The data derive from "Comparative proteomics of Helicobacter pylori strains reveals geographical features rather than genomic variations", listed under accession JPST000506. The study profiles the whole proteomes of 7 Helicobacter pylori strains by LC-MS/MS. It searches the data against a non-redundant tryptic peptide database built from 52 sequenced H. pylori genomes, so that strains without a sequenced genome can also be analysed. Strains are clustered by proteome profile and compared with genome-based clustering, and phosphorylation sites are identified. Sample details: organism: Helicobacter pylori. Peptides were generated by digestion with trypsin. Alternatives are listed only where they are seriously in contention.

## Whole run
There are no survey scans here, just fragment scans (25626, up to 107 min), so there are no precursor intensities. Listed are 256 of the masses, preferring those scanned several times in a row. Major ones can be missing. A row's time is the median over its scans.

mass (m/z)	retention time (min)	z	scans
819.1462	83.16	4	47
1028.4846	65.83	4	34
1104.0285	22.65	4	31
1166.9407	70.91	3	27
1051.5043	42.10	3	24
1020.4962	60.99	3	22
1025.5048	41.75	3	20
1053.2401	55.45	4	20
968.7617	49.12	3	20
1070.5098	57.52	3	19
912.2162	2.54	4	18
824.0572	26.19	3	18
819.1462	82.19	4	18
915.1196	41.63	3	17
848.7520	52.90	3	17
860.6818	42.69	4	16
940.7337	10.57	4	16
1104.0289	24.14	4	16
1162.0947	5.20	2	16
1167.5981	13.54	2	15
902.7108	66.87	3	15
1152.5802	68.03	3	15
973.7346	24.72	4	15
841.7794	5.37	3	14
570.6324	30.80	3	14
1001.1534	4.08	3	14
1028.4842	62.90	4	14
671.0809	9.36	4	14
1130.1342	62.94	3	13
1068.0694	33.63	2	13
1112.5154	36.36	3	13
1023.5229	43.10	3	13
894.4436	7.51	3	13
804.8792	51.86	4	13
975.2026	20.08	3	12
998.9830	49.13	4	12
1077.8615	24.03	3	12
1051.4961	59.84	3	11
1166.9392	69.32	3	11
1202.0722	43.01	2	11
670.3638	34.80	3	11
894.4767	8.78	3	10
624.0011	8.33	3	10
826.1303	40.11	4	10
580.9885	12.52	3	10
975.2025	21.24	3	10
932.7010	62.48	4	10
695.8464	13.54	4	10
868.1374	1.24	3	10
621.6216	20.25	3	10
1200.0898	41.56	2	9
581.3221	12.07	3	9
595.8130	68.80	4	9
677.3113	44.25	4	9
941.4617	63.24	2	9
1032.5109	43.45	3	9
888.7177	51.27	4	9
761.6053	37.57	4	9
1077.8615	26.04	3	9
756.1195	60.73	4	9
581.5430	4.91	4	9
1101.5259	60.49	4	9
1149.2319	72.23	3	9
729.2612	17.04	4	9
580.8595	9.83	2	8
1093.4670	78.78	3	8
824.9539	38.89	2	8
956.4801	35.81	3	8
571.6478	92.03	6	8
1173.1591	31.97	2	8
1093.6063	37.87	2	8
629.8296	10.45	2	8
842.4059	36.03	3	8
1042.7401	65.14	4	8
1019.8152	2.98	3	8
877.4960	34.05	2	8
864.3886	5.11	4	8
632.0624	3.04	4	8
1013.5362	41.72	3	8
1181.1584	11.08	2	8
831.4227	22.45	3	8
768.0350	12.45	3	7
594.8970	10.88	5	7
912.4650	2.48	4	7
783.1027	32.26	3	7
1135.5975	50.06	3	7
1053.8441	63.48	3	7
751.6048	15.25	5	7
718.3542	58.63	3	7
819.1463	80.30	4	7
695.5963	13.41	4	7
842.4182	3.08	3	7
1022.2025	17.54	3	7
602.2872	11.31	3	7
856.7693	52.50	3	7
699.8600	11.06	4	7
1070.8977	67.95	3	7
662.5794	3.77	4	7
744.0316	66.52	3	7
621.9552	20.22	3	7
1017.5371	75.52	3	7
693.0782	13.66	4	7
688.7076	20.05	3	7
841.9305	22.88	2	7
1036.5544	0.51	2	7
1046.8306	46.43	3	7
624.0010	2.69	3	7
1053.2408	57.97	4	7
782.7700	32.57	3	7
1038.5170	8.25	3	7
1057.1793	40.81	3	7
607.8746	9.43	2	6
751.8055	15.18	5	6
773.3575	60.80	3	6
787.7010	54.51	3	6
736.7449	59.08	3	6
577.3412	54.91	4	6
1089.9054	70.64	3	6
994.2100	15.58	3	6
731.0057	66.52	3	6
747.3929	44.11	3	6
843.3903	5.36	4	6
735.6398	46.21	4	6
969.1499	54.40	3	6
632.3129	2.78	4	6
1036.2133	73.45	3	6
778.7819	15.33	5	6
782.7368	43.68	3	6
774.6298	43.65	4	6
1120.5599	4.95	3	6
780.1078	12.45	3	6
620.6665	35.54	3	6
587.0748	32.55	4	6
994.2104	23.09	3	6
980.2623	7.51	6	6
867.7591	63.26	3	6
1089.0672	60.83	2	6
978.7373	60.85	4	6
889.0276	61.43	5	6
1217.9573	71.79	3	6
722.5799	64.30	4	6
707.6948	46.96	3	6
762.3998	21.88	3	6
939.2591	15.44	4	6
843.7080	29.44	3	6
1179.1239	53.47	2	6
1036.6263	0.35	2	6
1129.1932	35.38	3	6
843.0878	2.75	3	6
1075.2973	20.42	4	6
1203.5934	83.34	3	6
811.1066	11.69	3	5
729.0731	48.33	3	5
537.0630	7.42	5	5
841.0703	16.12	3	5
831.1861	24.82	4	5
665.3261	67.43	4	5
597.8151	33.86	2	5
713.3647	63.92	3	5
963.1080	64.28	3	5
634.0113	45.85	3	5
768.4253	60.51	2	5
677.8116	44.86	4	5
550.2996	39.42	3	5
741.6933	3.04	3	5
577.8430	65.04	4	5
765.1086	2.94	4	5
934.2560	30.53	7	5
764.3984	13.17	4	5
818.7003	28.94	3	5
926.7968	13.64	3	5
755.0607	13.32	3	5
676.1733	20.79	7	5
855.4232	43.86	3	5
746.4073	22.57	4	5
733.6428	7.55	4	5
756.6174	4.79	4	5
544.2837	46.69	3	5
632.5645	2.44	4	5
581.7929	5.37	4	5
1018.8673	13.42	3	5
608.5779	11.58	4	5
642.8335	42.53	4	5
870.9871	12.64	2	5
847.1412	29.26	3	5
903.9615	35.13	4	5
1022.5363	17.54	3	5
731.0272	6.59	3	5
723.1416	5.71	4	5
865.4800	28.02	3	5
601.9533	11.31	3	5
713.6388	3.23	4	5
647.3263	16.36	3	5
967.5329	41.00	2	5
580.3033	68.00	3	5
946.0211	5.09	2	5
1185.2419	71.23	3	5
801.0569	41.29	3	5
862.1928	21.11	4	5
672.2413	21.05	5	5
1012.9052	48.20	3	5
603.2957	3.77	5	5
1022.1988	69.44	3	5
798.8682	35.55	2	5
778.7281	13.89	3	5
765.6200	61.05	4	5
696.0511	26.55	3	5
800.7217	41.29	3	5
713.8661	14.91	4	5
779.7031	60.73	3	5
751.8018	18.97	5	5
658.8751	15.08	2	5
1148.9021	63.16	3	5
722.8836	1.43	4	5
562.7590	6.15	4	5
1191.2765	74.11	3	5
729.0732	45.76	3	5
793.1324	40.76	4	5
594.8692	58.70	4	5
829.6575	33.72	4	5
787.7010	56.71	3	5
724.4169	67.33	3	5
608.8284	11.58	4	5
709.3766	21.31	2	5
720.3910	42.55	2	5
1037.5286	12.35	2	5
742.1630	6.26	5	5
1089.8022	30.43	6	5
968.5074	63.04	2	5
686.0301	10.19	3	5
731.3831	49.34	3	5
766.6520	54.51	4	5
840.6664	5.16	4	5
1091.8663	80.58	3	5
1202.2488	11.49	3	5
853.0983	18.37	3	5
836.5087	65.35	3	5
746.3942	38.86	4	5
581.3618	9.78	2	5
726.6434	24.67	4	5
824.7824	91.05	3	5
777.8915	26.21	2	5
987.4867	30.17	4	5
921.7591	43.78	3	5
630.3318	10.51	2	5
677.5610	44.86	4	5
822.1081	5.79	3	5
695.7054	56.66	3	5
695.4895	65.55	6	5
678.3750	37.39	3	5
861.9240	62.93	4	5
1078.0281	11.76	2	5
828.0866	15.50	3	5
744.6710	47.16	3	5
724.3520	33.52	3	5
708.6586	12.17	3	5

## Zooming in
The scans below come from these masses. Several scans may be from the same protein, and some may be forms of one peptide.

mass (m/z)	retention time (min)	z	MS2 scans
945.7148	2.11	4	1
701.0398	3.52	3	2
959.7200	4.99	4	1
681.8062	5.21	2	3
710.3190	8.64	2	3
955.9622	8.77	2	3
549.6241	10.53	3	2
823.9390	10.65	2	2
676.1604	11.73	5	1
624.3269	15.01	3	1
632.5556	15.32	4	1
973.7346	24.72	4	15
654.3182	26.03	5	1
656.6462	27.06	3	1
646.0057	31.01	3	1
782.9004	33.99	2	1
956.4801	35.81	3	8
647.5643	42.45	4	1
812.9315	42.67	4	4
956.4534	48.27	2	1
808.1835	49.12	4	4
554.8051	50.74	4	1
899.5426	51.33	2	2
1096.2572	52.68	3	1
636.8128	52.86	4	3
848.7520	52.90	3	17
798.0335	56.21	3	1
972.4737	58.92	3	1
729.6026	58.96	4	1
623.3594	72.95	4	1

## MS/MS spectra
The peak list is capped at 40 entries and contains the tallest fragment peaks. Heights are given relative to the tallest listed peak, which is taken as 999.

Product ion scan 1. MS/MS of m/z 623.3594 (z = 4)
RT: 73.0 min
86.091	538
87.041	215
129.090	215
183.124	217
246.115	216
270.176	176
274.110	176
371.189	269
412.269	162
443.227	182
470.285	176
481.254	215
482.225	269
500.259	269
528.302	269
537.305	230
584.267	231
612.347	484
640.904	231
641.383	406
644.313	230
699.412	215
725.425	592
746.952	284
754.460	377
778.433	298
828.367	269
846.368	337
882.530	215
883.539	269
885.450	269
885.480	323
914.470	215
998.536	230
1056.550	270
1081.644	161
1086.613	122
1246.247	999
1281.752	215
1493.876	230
Best hit: VAVKELLEAGAKAIVIC[Carbamidomethyl]LLQSHK - 90%
Source protein: Hydantoinase/oxoprolinase family protein (RGC53_06750, A0AAW8XF78)
Matched peaks:
ion	m/z
int LEAG	371.189
y7++	443.227
y4-H2O	481.254
y5	612.347
y11++	641.383
y6	725.425
b15++	746.952
b8	882.530
y7	885.450
y8	998.536
b11	1081.644
y11	1281.752

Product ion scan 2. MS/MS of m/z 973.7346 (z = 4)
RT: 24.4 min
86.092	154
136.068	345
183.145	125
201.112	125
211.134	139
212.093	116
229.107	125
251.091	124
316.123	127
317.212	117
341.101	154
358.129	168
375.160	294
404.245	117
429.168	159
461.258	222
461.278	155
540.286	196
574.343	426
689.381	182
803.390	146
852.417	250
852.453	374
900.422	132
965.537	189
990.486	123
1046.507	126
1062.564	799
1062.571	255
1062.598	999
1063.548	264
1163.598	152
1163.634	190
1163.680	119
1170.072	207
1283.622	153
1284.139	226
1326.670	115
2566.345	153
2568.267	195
Best hit: NPYAFFQNHTQAHIEPTILDLDYTPLYDLGSGIK - 40%
Matched peaks:
ion	m/z
y3	317.212
b3	375.160
y4	404.245
b4-NH3	429.168
y5	461.278
y7	689.381
y8	852.453
y9	965.537
b18-H2O++	1046.507
y10	1062.571
y11	1163.634
b22++	1283.622
y12	1326.670

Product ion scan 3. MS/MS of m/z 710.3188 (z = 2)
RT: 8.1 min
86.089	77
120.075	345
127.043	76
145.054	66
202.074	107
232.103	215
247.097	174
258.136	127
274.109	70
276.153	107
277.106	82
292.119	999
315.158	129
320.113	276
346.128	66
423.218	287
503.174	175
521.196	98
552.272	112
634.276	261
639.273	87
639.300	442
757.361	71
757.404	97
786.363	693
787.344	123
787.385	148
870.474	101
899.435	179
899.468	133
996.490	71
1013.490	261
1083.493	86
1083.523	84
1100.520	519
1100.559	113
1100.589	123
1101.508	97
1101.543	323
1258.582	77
Best hit: [Carbamidomethyl]-DFSNLFSEFEK - 65%; D[Carbamidomethyl]FSNLFSEFEK - 5%
Source protein: a variant or close relative of Putative peroxiredoxin bcp (bcp, A0ABD7CAH1), if the peptide is right
Matched peaks (top candidate):
ion	m/z
y2	276.153
y3	423.218
b4	521.196
y4	552.272
b5	634.276
y5	639.300
y6	786.363
y7	899.435
y8	1013.490
y9-NH3	1083.493
y9	1100.520

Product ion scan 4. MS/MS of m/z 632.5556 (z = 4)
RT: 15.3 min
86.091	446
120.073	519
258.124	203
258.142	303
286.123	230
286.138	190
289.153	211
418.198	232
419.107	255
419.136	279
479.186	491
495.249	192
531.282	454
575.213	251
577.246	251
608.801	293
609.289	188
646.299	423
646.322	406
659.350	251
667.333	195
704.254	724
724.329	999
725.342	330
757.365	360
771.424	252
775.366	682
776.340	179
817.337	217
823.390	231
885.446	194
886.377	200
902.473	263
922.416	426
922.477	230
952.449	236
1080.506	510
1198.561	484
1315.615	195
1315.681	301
Best hit: AQLHHAIMSASSVIEEVFN[Ammonia-loss]DFAK - 35%
Source protein: 2-oxoacid:ferredoxin oxidoreductase subunit alpha (RGC53_05220, A0A293SDE7), if the peptide is right
Matched peaks:
ion	m/z
b9++	495.249
b12-H2O++	608.801
b12-NH3++	609.289
b13++	667.333
y6	724.329
y13-H2O++	725.342
b7	771.424
y7	823.390
b8-NH3	885.446
b8	902.473
y8	952.449
b13-H2O	1315.681

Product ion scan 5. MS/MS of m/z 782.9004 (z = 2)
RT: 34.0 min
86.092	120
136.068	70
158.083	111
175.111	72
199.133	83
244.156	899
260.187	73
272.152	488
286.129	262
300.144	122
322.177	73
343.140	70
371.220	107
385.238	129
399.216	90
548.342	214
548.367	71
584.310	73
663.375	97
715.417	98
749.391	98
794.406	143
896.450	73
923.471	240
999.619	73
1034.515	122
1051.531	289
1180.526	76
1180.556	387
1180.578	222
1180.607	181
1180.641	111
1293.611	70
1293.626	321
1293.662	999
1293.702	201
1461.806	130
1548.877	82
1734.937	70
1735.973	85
Best hit: [Carbamidomethyl]-TIIEQEMDLLFR - 35%
Source protein: Trigger factor (tig, P56420), if the peptide is right
Matched peaks:
ion	m/z
b3	385.238
y5	663.375
y7	923.471
y8-NH3	1034.515
y8	1051.531
y9	1180.556
y10	1293.662

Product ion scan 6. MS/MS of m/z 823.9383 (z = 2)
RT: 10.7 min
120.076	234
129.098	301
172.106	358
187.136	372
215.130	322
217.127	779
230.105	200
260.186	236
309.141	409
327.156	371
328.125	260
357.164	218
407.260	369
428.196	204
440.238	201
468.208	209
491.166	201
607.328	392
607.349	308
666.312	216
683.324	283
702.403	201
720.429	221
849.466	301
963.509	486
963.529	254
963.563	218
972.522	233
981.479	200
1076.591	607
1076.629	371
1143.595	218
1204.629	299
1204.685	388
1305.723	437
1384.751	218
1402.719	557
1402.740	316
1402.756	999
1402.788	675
Best hit: MIPTQLNEIAEFLK - 99%
Source protein: Restriction endonuclease (AM496_06325, A0ABD4B4W6)
Matched peaks:
ion	m/z
y3	407.260
y5	607.349
y6	720.429
y7	849.466
y8	963.509
y9	1076.591
y11	1305.723
y12-H2O	1384.751
y12	1402.756

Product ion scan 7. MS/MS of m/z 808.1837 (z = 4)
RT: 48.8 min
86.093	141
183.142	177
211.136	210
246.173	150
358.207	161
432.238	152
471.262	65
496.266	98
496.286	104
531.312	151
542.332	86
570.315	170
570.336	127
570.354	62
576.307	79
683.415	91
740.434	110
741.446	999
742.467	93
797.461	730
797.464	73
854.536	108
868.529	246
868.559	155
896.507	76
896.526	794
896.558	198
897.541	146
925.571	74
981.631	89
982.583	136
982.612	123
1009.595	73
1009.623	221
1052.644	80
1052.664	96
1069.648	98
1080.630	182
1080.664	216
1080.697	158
Best hit: RSGGIVIGGVIAPIFFATC[Carbamidomethyl]EDSGALPIVADVK - 90%
Source protein: Aconitate hydratase B (acnB, P56418)
Matched peaks:
ion	m/z
y4	432.238
b5	471.262
y5	531.312
b6	570.336
b7	683.415
b8	740.434
y7	741.446
b9	797.461
y8	854.536
a10	868.529
b10	896.526
y9	925.571
y10	982.583
b11	1009.623
b12	1080.664

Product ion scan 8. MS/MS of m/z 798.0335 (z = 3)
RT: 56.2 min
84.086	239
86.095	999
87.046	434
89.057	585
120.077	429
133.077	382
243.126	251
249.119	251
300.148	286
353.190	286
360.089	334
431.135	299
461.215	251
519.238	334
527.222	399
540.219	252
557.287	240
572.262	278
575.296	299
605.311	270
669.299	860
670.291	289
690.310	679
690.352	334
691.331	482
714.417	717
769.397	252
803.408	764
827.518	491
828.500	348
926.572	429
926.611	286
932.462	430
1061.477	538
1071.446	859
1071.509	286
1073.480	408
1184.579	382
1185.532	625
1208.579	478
Best hit: DMTIAHLC[Carbamidomethyl]EIFEEIN[Deamidated]EDALK - 90%
Source protein: 2-oxoacid:ferredoxin oxidoreductase subunit alpha (RGC53_05220, A0A293SDE7)
Matched peaks:
ion	m/z
immonium L/I	86.095
b4	461.215
b9-H2O++	527.222
int HLC[Carbamidomethyl]E	540.219
y5-H2O	557.287
y5	575.296
b6	669.299
y7	803.408
y8	932.462
b9	1071.446
y10	1208.579

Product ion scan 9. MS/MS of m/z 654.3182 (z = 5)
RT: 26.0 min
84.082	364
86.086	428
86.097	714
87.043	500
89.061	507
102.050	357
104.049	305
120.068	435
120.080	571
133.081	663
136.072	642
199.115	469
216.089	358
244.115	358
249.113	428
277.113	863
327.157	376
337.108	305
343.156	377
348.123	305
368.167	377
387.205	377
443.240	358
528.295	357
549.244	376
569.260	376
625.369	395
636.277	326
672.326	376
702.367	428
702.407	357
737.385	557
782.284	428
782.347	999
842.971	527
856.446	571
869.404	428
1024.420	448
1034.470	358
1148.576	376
Best hit: MRDYSELEIFEGNPLDKWNDIIFHASK - 60%
Source protein: DUF2018 family protein (BIZ48_00620, A0A1Q9JB95), if the peptide is right
Matched peaks:
ion	m/z
immonium K-NH3	84.082
immonium L/I	86.097
immonium F	120.080
b9++	569.260
y6	702.407
y12++	737.385
b8	1024.420

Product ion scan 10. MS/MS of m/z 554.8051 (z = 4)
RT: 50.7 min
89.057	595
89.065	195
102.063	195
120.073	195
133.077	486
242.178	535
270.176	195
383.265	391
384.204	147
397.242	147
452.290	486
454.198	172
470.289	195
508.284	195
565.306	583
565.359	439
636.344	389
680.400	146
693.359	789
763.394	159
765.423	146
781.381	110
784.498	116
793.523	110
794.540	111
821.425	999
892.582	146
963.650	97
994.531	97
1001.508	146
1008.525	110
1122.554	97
Best hit: [Carbamidomethyl]-LVLSLPLVAMDSVGAGAGSFVR - 75%
Source protein: Hydantoinase/oxoprolinase family protein (RGC53_06750, A0AAW8XF78), if the peptide is right
Matched peaks:
ion	m/z
b2	270.176
b3	383.265
b4-H2O	452.290
b4	470.289
y4	508.284
y5	565.306
y6	636.344
y7	693.359
b7	793.523
y9	821.425
b8	892.582
y12	1122.554

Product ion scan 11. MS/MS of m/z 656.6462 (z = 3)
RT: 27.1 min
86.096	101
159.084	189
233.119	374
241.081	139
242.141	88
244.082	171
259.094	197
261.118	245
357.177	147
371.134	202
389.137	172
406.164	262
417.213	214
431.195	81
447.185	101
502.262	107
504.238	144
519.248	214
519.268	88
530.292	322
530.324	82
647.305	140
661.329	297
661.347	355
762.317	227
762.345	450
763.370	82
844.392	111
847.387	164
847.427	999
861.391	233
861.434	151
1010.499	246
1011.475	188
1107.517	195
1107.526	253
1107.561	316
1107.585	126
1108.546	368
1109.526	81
Best hit: [Carbamidomethyl]-NSFLQDVPYWMLQNR - 65%
Source protein: Tumor necrosis factor alpha-inducing protein (AM496_06405, A0A0B2EQW6), if the peptide is right
Matched peaks:
ion	m/z
immonium L/I	86.096
int LQD	357.177
b3	406.164
y3	417.213
b4	519.248
b5	647.305
y10++	661.329
y5	661.347
b6	762.345
b7-NH3	844.392
y6	847.427
y7	1010.499
y8	1107.526

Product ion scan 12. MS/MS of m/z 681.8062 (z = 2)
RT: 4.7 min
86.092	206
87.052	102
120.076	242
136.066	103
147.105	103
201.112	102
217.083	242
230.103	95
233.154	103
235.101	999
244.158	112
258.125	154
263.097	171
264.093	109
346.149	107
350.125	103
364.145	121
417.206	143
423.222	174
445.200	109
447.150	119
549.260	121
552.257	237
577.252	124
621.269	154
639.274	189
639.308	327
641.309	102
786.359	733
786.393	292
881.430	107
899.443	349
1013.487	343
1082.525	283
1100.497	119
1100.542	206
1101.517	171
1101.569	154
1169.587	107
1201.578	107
Best hit: DFSNLFSEFEK - 99%
Source protein: a variant or close relative of Putative peroxiredoxin bcp (bcp, A0ABD7CAH1)
Matched peaks:
ion	m/z
b2	263.097
b3	350.125
int FSE	364.145
y3	423.222
b4-NH3	447.150
a5	549.260
y4	552.257
b5	577.252
y5	639.308
y6	786.359
y7-H2O	881.430
y7	899.443
y8	1013.487
y9-H2O	1082.525
y9	1100.542

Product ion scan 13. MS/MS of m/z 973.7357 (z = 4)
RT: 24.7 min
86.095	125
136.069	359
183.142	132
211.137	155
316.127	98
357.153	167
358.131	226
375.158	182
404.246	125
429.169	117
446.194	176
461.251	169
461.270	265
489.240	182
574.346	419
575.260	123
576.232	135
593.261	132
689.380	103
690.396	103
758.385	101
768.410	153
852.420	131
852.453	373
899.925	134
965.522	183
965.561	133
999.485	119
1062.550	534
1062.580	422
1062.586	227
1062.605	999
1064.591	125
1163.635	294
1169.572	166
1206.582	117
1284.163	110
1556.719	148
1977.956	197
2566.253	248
Best hit: NPYAFFQNHTQAHIEPTILDLDYTPLYDLGSGIK - 40%
Matched peaks:
ion	m/z
immonium L/I	86.095
b3-H2O	357.153
y4	404.246
b4-NH3	429.169
b4	446.194
y5	461.270
y6	574.346
b5-H2O	575.260
b5	593.261
y7	689.380
y8	852.453
b15++	899.925
y9	965.522
y10	1062.586
y11	1163.635
b20++	1169.572
b13	1556.719
b22	2566.253

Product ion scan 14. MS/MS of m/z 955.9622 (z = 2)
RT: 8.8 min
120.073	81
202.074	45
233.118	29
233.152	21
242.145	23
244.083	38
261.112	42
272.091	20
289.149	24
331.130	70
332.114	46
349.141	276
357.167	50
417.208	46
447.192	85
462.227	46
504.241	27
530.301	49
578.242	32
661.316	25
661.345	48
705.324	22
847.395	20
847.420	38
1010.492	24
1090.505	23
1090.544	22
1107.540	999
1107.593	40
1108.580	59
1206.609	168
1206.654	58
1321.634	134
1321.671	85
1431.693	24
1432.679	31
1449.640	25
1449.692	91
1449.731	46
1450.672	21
Best hit: NSFLQDVPYWMLQNR - 99%
Source protein: Tumor necrosis factor alpha-inducing protein (AM496_06405, A0A0B2EQW6)
Matched peaks:
ion	m/z
b4	462.227
int FLQD	504.241
y4	530.301
int PYWM	578.242
y10++	661.316
y5	661.345
b6	705.324
y6	847.420
y7	1010.492
y8-NH3	1090.505
y8	1107.540
y9	1206.609
y10	1321.634
y11-H2O	1431.693
y11-NH3	1432.679
y11	1449.692

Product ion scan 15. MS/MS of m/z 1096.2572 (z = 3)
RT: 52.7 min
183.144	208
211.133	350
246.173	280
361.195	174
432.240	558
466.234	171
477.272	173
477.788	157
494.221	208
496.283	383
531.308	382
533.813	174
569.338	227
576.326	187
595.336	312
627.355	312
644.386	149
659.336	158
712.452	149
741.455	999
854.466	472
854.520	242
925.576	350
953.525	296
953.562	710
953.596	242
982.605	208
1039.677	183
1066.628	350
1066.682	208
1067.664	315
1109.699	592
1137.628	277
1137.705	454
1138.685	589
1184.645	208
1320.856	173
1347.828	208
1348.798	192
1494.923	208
Best hit: [Carbamidomethyl]-RSGGIVIGGVIAPIFFATC[Carbamidomethyl]EDSGALPIVADVK - 30%
Source protein: Aconitate hydratase B (acnB, P56418), if the peptide is right
Matched peaks:
ion	m/z
y4	432.240
b10++	477.272
y5	531.308
b11++	533.813
b12++	569.338
b6	627.355
y6	644.386
y7	741.455
b9	854.466
y8	854.520
y9	925.576
b10	953.562
y10	982.605
b11	1066.628
y12	1184.645
b14	1347.828

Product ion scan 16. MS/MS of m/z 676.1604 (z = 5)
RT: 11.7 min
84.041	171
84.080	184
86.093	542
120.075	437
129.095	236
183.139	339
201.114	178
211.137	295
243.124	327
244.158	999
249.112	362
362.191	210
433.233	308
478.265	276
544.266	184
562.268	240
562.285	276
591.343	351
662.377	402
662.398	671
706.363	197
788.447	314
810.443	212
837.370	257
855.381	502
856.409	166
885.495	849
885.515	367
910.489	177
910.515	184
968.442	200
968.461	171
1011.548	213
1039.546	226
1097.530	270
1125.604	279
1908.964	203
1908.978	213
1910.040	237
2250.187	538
Best hit: KSTFLEPISVHFHIGSQLLDLEPIIEASQK - 90%
Source protein: a variant or close relative of Diaminopimelate decarboxylase (lysA, P56129)
Matched peaks:
ion	m/z
immonium K-NH3	84.080
immonium L/I	86.093
y4	433.233
y5-H2O	544.266
y5	562.285
b6	706.363
y7	788.447
b14-NH3++	810.443
y8	885.495
b18++	1011.548
b20++	1125.604
b17	1908.978
b20	2250.187

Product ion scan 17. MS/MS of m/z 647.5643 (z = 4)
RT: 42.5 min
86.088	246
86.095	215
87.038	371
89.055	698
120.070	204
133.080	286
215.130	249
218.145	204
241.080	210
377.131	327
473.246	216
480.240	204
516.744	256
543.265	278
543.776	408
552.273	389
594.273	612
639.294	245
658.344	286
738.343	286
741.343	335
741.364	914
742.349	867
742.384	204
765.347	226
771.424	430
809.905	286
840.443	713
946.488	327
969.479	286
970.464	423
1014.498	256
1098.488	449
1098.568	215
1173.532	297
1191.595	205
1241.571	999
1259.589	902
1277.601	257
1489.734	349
Best hit: AQLHHAIM[Oxidation]NASSVIEEVFNDFAK - 90%
Source protein: a variant or close relative of 2-oxoacid:ferredoxin oxidoreductase subunit alpha (RGC53_05220, A0A293SDE7)
Matched peaks:
ion	m/z
immonium L/I	86.095
y4	480.240
b10-H2O++	543.265
b10++	552.273
b12++	639.294
b6	658.344
y6	741.364
b7	771.424
b15++	809.905
y8	969.479
b9-H2O	1014.498
b11-NH3	1173.532
b12-H2O	1259.589
b12	1277.601
b14	1489.734

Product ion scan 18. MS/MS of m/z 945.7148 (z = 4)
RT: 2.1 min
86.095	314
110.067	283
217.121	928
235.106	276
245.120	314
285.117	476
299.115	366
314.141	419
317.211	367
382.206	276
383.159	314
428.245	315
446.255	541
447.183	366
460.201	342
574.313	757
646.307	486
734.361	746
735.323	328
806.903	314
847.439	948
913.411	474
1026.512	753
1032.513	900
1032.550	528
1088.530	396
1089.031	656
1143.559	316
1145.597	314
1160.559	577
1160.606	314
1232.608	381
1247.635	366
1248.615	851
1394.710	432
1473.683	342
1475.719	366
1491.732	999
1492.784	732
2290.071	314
Best hit: HFN[Deamidated]EQAGKLPSVSFSVISMDLPFSQGQIC[Carbamidomethyl]GAEGIK - 50%; HFNEQ[Deamidated]AGKLPSVSFSVISMDLPFSQGQIC[Carbamidomethyl]GAEGIK - 20%
Source protein: Thiol peroxidase (tpx, Q9ZKE7), if the peptide is right
Matched peaks (top candidate):
ion	m/z
immonium L/I	86.095
int SF	235.106
y4-H2O	428.245
y4	446.255
y6	574.313
y7	734.361
b15-H2O++	806.903
y8	847.439
b8	913.411
b9	1026.512
y10	1032.513
b20++	1088.530
b20++ isotope	1089.031
y11-NH3	1143.559
y11	1160.559
y14	1491.732

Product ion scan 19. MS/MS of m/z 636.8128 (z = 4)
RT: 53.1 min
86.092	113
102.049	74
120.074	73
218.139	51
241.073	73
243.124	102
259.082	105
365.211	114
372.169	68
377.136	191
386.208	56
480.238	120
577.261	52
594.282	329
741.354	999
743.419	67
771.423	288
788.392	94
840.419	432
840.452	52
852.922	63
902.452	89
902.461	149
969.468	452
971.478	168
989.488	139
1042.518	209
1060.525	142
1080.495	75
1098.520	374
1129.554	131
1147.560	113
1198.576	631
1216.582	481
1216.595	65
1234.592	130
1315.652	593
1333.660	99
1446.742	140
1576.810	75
Best hit: AQLHHAIMSASSVIEEVFNDFAK - 99%
Source protein: 2-oxoacid:ferredoxin oxidoreductase subunit alpha (RGC53_05220, A0A293SDE7)
Matched peaks:
ion	m/z
y3	365.211
b7++	386.208
y4	480.238
y5-NH3	577.261
y5	594.282
y6	741.354
b7	771.423
b15++	788.392
y7	840.419
b16++	852.922
b17++	902.452
b8	902.461
y8	969.468
b9-H2O	971.478
b9	989.488
b10-H2O	1042.518
b10	1060.525
y9-H2O	1080.495
y9	1098.520
b11-H2O	1129.554
b11	1147.560
b12-H2O	1216.595
b12	1234.592
b13-H2O	1315.652
b13	1333.660
b14	1446.742

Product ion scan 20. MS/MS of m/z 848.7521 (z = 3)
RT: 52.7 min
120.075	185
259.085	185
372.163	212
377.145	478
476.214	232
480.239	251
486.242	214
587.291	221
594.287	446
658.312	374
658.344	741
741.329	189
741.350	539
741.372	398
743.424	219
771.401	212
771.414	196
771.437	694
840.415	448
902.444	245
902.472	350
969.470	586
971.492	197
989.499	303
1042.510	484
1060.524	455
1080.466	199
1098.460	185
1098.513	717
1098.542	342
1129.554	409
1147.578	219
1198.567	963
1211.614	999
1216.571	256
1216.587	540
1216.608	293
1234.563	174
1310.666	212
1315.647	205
Same neutral mass as scan 19, at another charge and at about the same time. Recurring here: that scan's b11, b17++, y4, y5, y6, y7, y8 and y9.
Best hit: AQLHHAIMSASSVIEEVFNDFAK - 99%
Source protein: 2-oxoacid:ferredoxin oxidoreductase subunit alpha (RGC53_05220, A0A293SDE7)
Matched peaks:
ion	m/z
int FND	377.145
int VFND	476.214
y4	480.239
b9-H2O++	486.242
y5	594.287
b6	658.344
y6	741.350
b7	771.437
y7	840.415
b17++	902.444
b8	902.472
y8	969.470
b9-H2O	971.492
b9	989.499
b10-H2O	1042.510
b10	1060.524
y9	1098.513
b11-H2O	1129.554
b11	1147.578
y10	1211.614
b12-H2O	1216.587
y11	1310.666
b13-H2O	1315.647

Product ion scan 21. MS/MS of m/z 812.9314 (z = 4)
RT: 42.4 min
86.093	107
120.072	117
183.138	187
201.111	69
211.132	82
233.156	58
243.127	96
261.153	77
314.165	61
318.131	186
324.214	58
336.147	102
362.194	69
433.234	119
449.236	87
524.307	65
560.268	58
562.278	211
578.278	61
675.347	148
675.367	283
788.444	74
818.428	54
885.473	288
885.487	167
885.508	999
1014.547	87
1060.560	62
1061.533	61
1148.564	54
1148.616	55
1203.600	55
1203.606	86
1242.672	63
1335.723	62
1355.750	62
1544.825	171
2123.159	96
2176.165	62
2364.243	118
Relative to scan 16, this peptide measures about 128.07 Da lighter. Shared peaks include scan 16's y4, y5, y7 and y8.
Best hit: STFLEPISVHFHIGSQLLDLEPIIEASQK - 90%
Source protein: a variant or close relative of Diaminopimelate decarboxylase (lysA, P56129)
Matched peaks:
ion	m/z
y4	433.234
b4	449.236
int PIIEA	524.307
b5-H2O	560.268
y5	562.278
b5	578.278
b6	675.347
y6	675.367
y7	788.444
y8	885.508
y9	1014.547
y19-H2O++	1060.560
b19++	1061.533
y11	1242.672
b24-NH3++	1335.723
y12	1355.750
b21	2364.243

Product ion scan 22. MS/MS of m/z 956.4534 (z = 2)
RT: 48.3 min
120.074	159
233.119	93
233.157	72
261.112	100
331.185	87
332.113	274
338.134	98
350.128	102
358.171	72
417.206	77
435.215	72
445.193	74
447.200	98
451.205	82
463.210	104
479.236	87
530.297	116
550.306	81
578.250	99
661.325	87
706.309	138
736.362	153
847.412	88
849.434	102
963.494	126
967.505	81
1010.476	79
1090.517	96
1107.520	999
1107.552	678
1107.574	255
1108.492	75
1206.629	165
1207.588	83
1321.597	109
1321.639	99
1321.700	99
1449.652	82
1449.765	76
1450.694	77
Relative to scan 14, this peptide measures about 0.98 Da heavier. Recurring here: that scan's y4, y6, y7, y8, y9, y10 and y10++. Moved by the same mass: scan 14's b4 to 463.210, b6 to 706.309.
Best hit: N[Deamidated]SFLQDVPYWMLQNR - 95%
Source protein: Tumor necrosis factor alpha-inducing protein (AM496_06405, A0A0B2EQW6)
Matched peaks:
ion	m/z
b3	350.128
int PYW	447.200
b4	463.210
y4	530.297
y10++	661.325
b6	706.309
y6	847.412
y7	1010.476
y8-NH3	1090.517
y8	1107.552
y9	1206.629
y10	1321.639

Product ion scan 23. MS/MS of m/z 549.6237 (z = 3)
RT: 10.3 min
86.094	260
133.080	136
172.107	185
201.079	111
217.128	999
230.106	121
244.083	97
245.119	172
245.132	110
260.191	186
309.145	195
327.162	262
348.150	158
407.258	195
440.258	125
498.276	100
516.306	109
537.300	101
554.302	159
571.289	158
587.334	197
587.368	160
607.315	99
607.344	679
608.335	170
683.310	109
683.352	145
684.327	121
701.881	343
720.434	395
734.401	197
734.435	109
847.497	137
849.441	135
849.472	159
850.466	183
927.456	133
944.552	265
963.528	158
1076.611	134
Same neutral mass as scan 6, in a different charge state and at about the same time. Shared peaks include that scan's y3, y5, y6, y7, y8 and y9.
Best hit: MIPTQLNEIAEFLK - 99%
Source protein: Restriction endonuclease (AM496_06325, A0ABD4B4W6)
Matched peaks:
ion	m/z
immonium L/I	86.094
b2	245.132
y3	407.258
b5	571.289
y5	607.344
y12++	701.881
y6	720.434
y7	849.472
b8	927.456
y8	963.528
y9	1076.611

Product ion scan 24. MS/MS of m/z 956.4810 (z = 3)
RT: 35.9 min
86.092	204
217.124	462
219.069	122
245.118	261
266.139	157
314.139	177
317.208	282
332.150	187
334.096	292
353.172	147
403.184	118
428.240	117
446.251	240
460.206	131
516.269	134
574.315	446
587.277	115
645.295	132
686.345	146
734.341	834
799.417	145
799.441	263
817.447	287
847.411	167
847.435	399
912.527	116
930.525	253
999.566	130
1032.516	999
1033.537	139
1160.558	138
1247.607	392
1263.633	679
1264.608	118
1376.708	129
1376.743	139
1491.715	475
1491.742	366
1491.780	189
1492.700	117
Best hit: LPSVSFSVISMDLPFSQGQIC[Carbamidomethyl]GAEGIK - 90%
Source protein: Thiol peroxidase (tpx, Q9ZKE7)
Matched peaks:
ion	m/z
y6	574.315
int PFSQGQ	645.295
y7	734.341
b8-H2O	799.441
b8	817.447
y8	847.435
b9-H2O	912.527
b9	930.525
b10-H2O	999.566
y10	1032.516
y11	1160.558
y12	1247.607
b12	1263.633
b13	1376.708
y14	1491.715

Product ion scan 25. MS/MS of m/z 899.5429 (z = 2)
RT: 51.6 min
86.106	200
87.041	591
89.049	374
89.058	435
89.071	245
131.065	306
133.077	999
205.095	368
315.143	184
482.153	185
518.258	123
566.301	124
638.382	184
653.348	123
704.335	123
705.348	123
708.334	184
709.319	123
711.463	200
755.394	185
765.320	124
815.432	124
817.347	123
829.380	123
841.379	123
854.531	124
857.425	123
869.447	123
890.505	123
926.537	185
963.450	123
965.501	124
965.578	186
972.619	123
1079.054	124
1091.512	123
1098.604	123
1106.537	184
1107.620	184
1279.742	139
Best hit: none found

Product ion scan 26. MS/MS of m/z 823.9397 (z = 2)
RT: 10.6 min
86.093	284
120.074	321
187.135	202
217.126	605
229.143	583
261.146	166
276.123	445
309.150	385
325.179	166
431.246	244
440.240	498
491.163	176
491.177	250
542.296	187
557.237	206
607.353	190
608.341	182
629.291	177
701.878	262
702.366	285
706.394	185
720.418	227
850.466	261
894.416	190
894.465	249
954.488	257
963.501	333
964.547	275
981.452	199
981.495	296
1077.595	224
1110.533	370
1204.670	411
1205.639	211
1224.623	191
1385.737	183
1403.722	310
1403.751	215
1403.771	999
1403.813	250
Same precursor as scan 6 and at about the same time. Recurring here: that scan's y5, y6 and y8.
Best hit: MIPTQLNEIAEFLK - 90%
Source protein: Restriction endonuclease (AM496_06325, A0ABD4B4W6)
Matched peaks:
ion	m/z
y5	607.353
y12++	701.878
y6	720.418
y8	963.501
y10	1204.670
y12-NH3	1385.737

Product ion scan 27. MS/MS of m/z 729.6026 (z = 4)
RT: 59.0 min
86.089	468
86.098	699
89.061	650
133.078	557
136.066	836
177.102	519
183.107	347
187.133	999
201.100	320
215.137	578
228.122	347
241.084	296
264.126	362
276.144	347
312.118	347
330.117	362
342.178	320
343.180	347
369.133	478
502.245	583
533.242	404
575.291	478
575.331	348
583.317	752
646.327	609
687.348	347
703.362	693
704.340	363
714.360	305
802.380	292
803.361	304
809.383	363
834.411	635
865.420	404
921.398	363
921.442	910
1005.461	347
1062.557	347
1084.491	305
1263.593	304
Best hit: TIIEQEMDLLFRNDLYSMQAEEVK - 90%
Source protein: a variant or close relative of Trigger factor (tig, P56420)
Matched peaks:
ion	m/z
immonium L/I	86.098
b2	215.137
y6-H2O++	343.180
int FRND	533.242
y6	703.362
b6	714.360
y7	834.411
y14++	865.420
y8	921.442
y9	1084.491

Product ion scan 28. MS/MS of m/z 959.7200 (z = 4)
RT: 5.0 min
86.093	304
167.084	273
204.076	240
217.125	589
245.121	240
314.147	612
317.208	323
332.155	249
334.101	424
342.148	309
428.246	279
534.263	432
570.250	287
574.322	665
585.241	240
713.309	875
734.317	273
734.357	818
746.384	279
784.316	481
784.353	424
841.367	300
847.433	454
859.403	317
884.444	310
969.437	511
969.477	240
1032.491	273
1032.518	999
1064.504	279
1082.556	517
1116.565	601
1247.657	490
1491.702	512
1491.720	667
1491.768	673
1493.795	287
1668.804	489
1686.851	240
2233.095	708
Best hit: [Carbamidomethyl]-HFNEQAGKLPSVSFSVISMDLPFSQGQIC[Carbamidomethyl]GAEGIK - 35%
Source protein: Thiol peroxidase (tpx, Q9ZKE7), if the peptide is right
Matched peaks:
ion	m/z
int QGQ	314.147
y4-H2O	428.246
y6	574.322
b4	585.241
b5	713.309
y7	734.357
y14++	746.384
b6	784.353
b7	841.367
y8	847.433
b16-H2O++	884.444
b8	969.437
y18++	969.477
y10	1032.518
b9	1082.556
b20++	1116.565
y14	1491.720
b15-H2O	1668.804
b15	1686.851

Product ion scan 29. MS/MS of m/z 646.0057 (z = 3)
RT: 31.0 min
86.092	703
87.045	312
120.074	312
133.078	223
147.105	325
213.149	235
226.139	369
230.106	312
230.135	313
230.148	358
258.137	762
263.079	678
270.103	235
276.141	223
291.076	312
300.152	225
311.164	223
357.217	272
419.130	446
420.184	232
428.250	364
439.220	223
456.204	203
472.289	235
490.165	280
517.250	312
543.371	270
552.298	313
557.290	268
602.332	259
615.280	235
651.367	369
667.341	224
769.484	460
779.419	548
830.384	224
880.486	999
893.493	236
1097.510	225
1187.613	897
Best hit: [Carbamidomethyl]-SIVAESGELITQVLYEK - 75%
Source protein: Diaminopimelate decarboxylase (lysA, P56129), if the peptide is right
Matched peaks:
ion	m/z
a2	230.148
int VAE	300.152
b3	357.217
b4	428.250
y3	439.220
y4	552.298
b5	557.290
y5	651.367
y6	779.419
b8	830.384
y7	880.486

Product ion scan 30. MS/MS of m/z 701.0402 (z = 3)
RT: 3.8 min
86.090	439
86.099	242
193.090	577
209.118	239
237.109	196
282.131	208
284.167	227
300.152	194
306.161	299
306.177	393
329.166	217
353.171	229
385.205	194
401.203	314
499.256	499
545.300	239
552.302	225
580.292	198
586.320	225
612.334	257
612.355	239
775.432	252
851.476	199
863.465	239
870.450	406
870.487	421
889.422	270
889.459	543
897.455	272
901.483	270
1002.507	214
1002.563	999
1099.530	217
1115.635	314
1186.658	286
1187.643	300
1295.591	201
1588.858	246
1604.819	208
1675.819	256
Best hit: ADLTLNSSLAILNYLNTHK - 90%
Source protein: Amino acid ABC transporter substrate-binding protein (HG562_04725, A0AAE7P9K7)
Matched peaks:
ion	m/z
immonium L/I	86.099
y2	284.167
b3	300.152
b4	401.203
y4	499.256
y5	612.355
y7	889.459
b9-H2O	897.455
y16++	901.483
y9	1115.635
y10	1186.658

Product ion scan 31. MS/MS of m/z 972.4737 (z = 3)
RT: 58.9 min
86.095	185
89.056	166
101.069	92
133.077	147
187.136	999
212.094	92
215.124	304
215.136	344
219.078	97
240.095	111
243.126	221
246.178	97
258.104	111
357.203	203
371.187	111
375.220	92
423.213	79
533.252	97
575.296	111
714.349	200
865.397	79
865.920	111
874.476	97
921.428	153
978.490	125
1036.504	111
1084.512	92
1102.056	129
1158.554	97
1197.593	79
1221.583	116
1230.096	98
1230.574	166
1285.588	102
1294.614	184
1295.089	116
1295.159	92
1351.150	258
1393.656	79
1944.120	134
The same neutral mass as scan 27, in a different charge state and at about the same time. The peaks in common include that scan's b2, b6, y8 and y9.
Best hit: TIIEQEMDLLFRNDLYSMQAEEVK - 90%
Source protein: a variant or close relative of Trigger factor (tig, P56420)
Matched peaks:
ion	m/z
immonium L/I	86.095
immonium Q	101.069
b2	215.136
y2	246.178
y3	375.220
y5	575.296
b6	714.349
y14++	865.397
y8	921.428
y16++	978.490
y9	1084.512
y10	1197.593
y20-NH3++	1221.583
y20++	1230.096
y21-H2O++	1285.588
y21++	1294.614
y22++	1351.150

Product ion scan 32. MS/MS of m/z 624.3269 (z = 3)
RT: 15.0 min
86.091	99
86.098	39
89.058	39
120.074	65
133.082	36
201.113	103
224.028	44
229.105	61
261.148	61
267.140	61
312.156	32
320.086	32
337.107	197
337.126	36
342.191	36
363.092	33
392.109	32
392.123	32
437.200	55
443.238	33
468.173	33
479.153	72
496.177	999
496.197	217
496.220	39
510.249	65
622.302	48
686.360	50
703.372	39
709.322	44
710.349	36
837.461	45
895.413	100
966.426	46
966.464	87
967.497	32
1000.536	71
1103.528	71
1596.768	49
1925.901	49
Best hit: no confident match

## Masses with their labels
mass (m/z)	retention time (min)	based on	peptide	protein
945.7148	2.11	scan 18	HFN[Deamidated]EQAGKLPSVSFSVISMDLPFSQGQIC[Carbamidomethyl]GAEGIK (uncertain)	tpx, if the peptide is right
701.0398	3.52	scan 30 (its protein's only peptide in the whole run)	ADLTLNSSLAILNYLNTHK	Amino acid ABC transporter substrate-binding protein (A0AAE7P9K7) (rests on one peptide)
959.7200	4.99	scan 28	[Carbamidomethyl]-HFNEQAGKLPSVSFSVISMDLPFSQGQIC[Carbamidomethyl]GAEGIK (only a guess)	tpx, if the peptide is right
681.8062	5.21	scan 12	DFSNLFSEFEK	a variant or close relative of bcp
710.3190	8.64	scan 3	[Carbamidomethyl]-DFSNLFSEFEK (uncertain)	a variant or close relative of bcp, if the peptide is right
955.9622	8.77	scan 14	NSFLQDVPYWMLQNR	Tumor necrosis factor alpha-inducing protein (A0A0B2EQW6)
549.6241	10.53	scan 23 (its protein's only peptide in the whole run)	MIPTQLNEIAEFLK	Restriction endonuclease (A0ABD4B4W6) (rests on one peptide)
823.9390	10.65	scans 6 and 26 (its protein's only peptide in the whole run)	MIPTQLNEIAEFLK	Restriction endonuclease (A0ABD4B4W6) (rests on one peptide)
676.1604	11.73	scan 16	KSTFLEPISVHFHIGSQLLDLEPIIEASQK	a variant or close relative of lysA
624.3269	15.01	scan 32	no label	-
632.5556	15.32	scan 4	AQLHHAIMSASSVIEEVFN[Ammonia-loss]DFAK (only a guess)	2-oxoacid:ferredoxin oxidoreductase subunit alpha (A0A293SDE7), if the peptide is right
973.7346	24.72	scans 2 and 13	NPYAFFQNHTQAHIEPTILDLDYTPLYDLGSGIK (only a guess)	-
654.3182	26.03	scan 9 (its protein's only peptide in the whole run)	MRDYSELEIFEGNPLDKWNDIIFHASK (uncertain)	DUF2018 family protein (A0A1Q9JB95), if the peptide is right (rests on one peptide)
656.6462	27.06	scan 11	[Carbamidomethyl]-NSFLQDVPYWMLQNR (uncertain)	Tumor necrosis factor alpha-inducing protein (A0A0B2EQW6), if the peptide is right
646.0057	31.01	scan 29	[Carbamidomethyl]-SIVAESGELITQVLYEK (uncertain)	lysA, if the peptide is right
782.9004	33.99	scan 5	[Carbamidomethyl]-TIIEQEMDLLFR (only a guess)	tig, if the peptide is right
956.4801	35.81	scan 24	LPSVSFSVISMDLPFSQGQIC[Carbamidomethyl]GAEGIK	tpx
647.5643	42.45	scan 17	AQLHHAIM[Oxidation]NASSVIEEVFNDFAK	a variant or close relative of 2-oxoacid:ferredoxin oxidoreductase subunit alpha (A0A293SDE7)
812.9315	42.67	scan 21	STFLEPISVHFHIGSQLLDLEPIIEASQK	a variant or close relative of lysA
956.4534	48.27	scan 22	N[Deamidated]SFLQDVPYWMLQNR	Tumor necrosis factor alpha-inducing protein (A0A0B2EQW6)
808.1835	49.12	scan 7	RSGGIVIGGVIAPIFFATC[Carbamidomethyl]EDSGALPIVADVK	acnB
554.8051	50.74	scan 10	[Carbamidomethyl]-LVLSLPLVAMDSVGAGAGSFVR (uncertain)	Hydantoinase/oxoprolinase family protein (A0AAW8XF78), if the peptide is right
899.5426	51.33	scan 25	no label	-
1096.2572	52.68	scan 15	[Carbamidomethyl]-RSGGIVIGGVIAPIFFATC[Carbamidomethyl]EDSGALPIVADVK (only a guess)	acnB, if the peptide is right
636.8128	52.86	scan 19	AQLHHAIMSASSVIEEVFNDFAK	2-oxoacid:ferredoxin oxidoreductase subunit alpha (A0A293SDE7)
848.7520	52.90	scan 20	AQLHHAIMSASSVIEEVFNDFAK	2-oxoacid:ferredoxin oxidoreductase subunit alpha (A0A293SDE7)
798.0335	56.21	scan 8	DMTIAHLC[Carbamidomethyl]EIFEEIN[Deamidated]EDALK	2-oxoacid:ferredoxin oxidoreductase subunit alpha (A0A293SDE7)
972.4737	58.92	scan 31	TIIEQEMDLLFRNDLYSMQAEEVK	a variant or close relative of tig
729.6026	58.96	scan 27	TIIEQEMDLLFRNDLYSMQAEEVK	a variant or close relative of tig
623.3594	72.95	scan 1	VAVKELLEAGAKAIVIC[Carbamidomethyl]LLQSHK	Hydantoinase/oxoprolinase family protein (A0AAW8XF78)

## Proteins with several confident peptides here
- Scans 8, 17, 19 and 20: 3 peptides of 2-oxoacid:ferredoxin oxidoreductase subunit alpha (RGC53_05220, A0A293SDE7) or of its close relatives. Scan 4 may belong here too.
- Scans 16 and 21: 2 peptides of Diaminopimelate decarboxylase (lysA, P56129) or of its close relatives. Scan 29 may belong here too.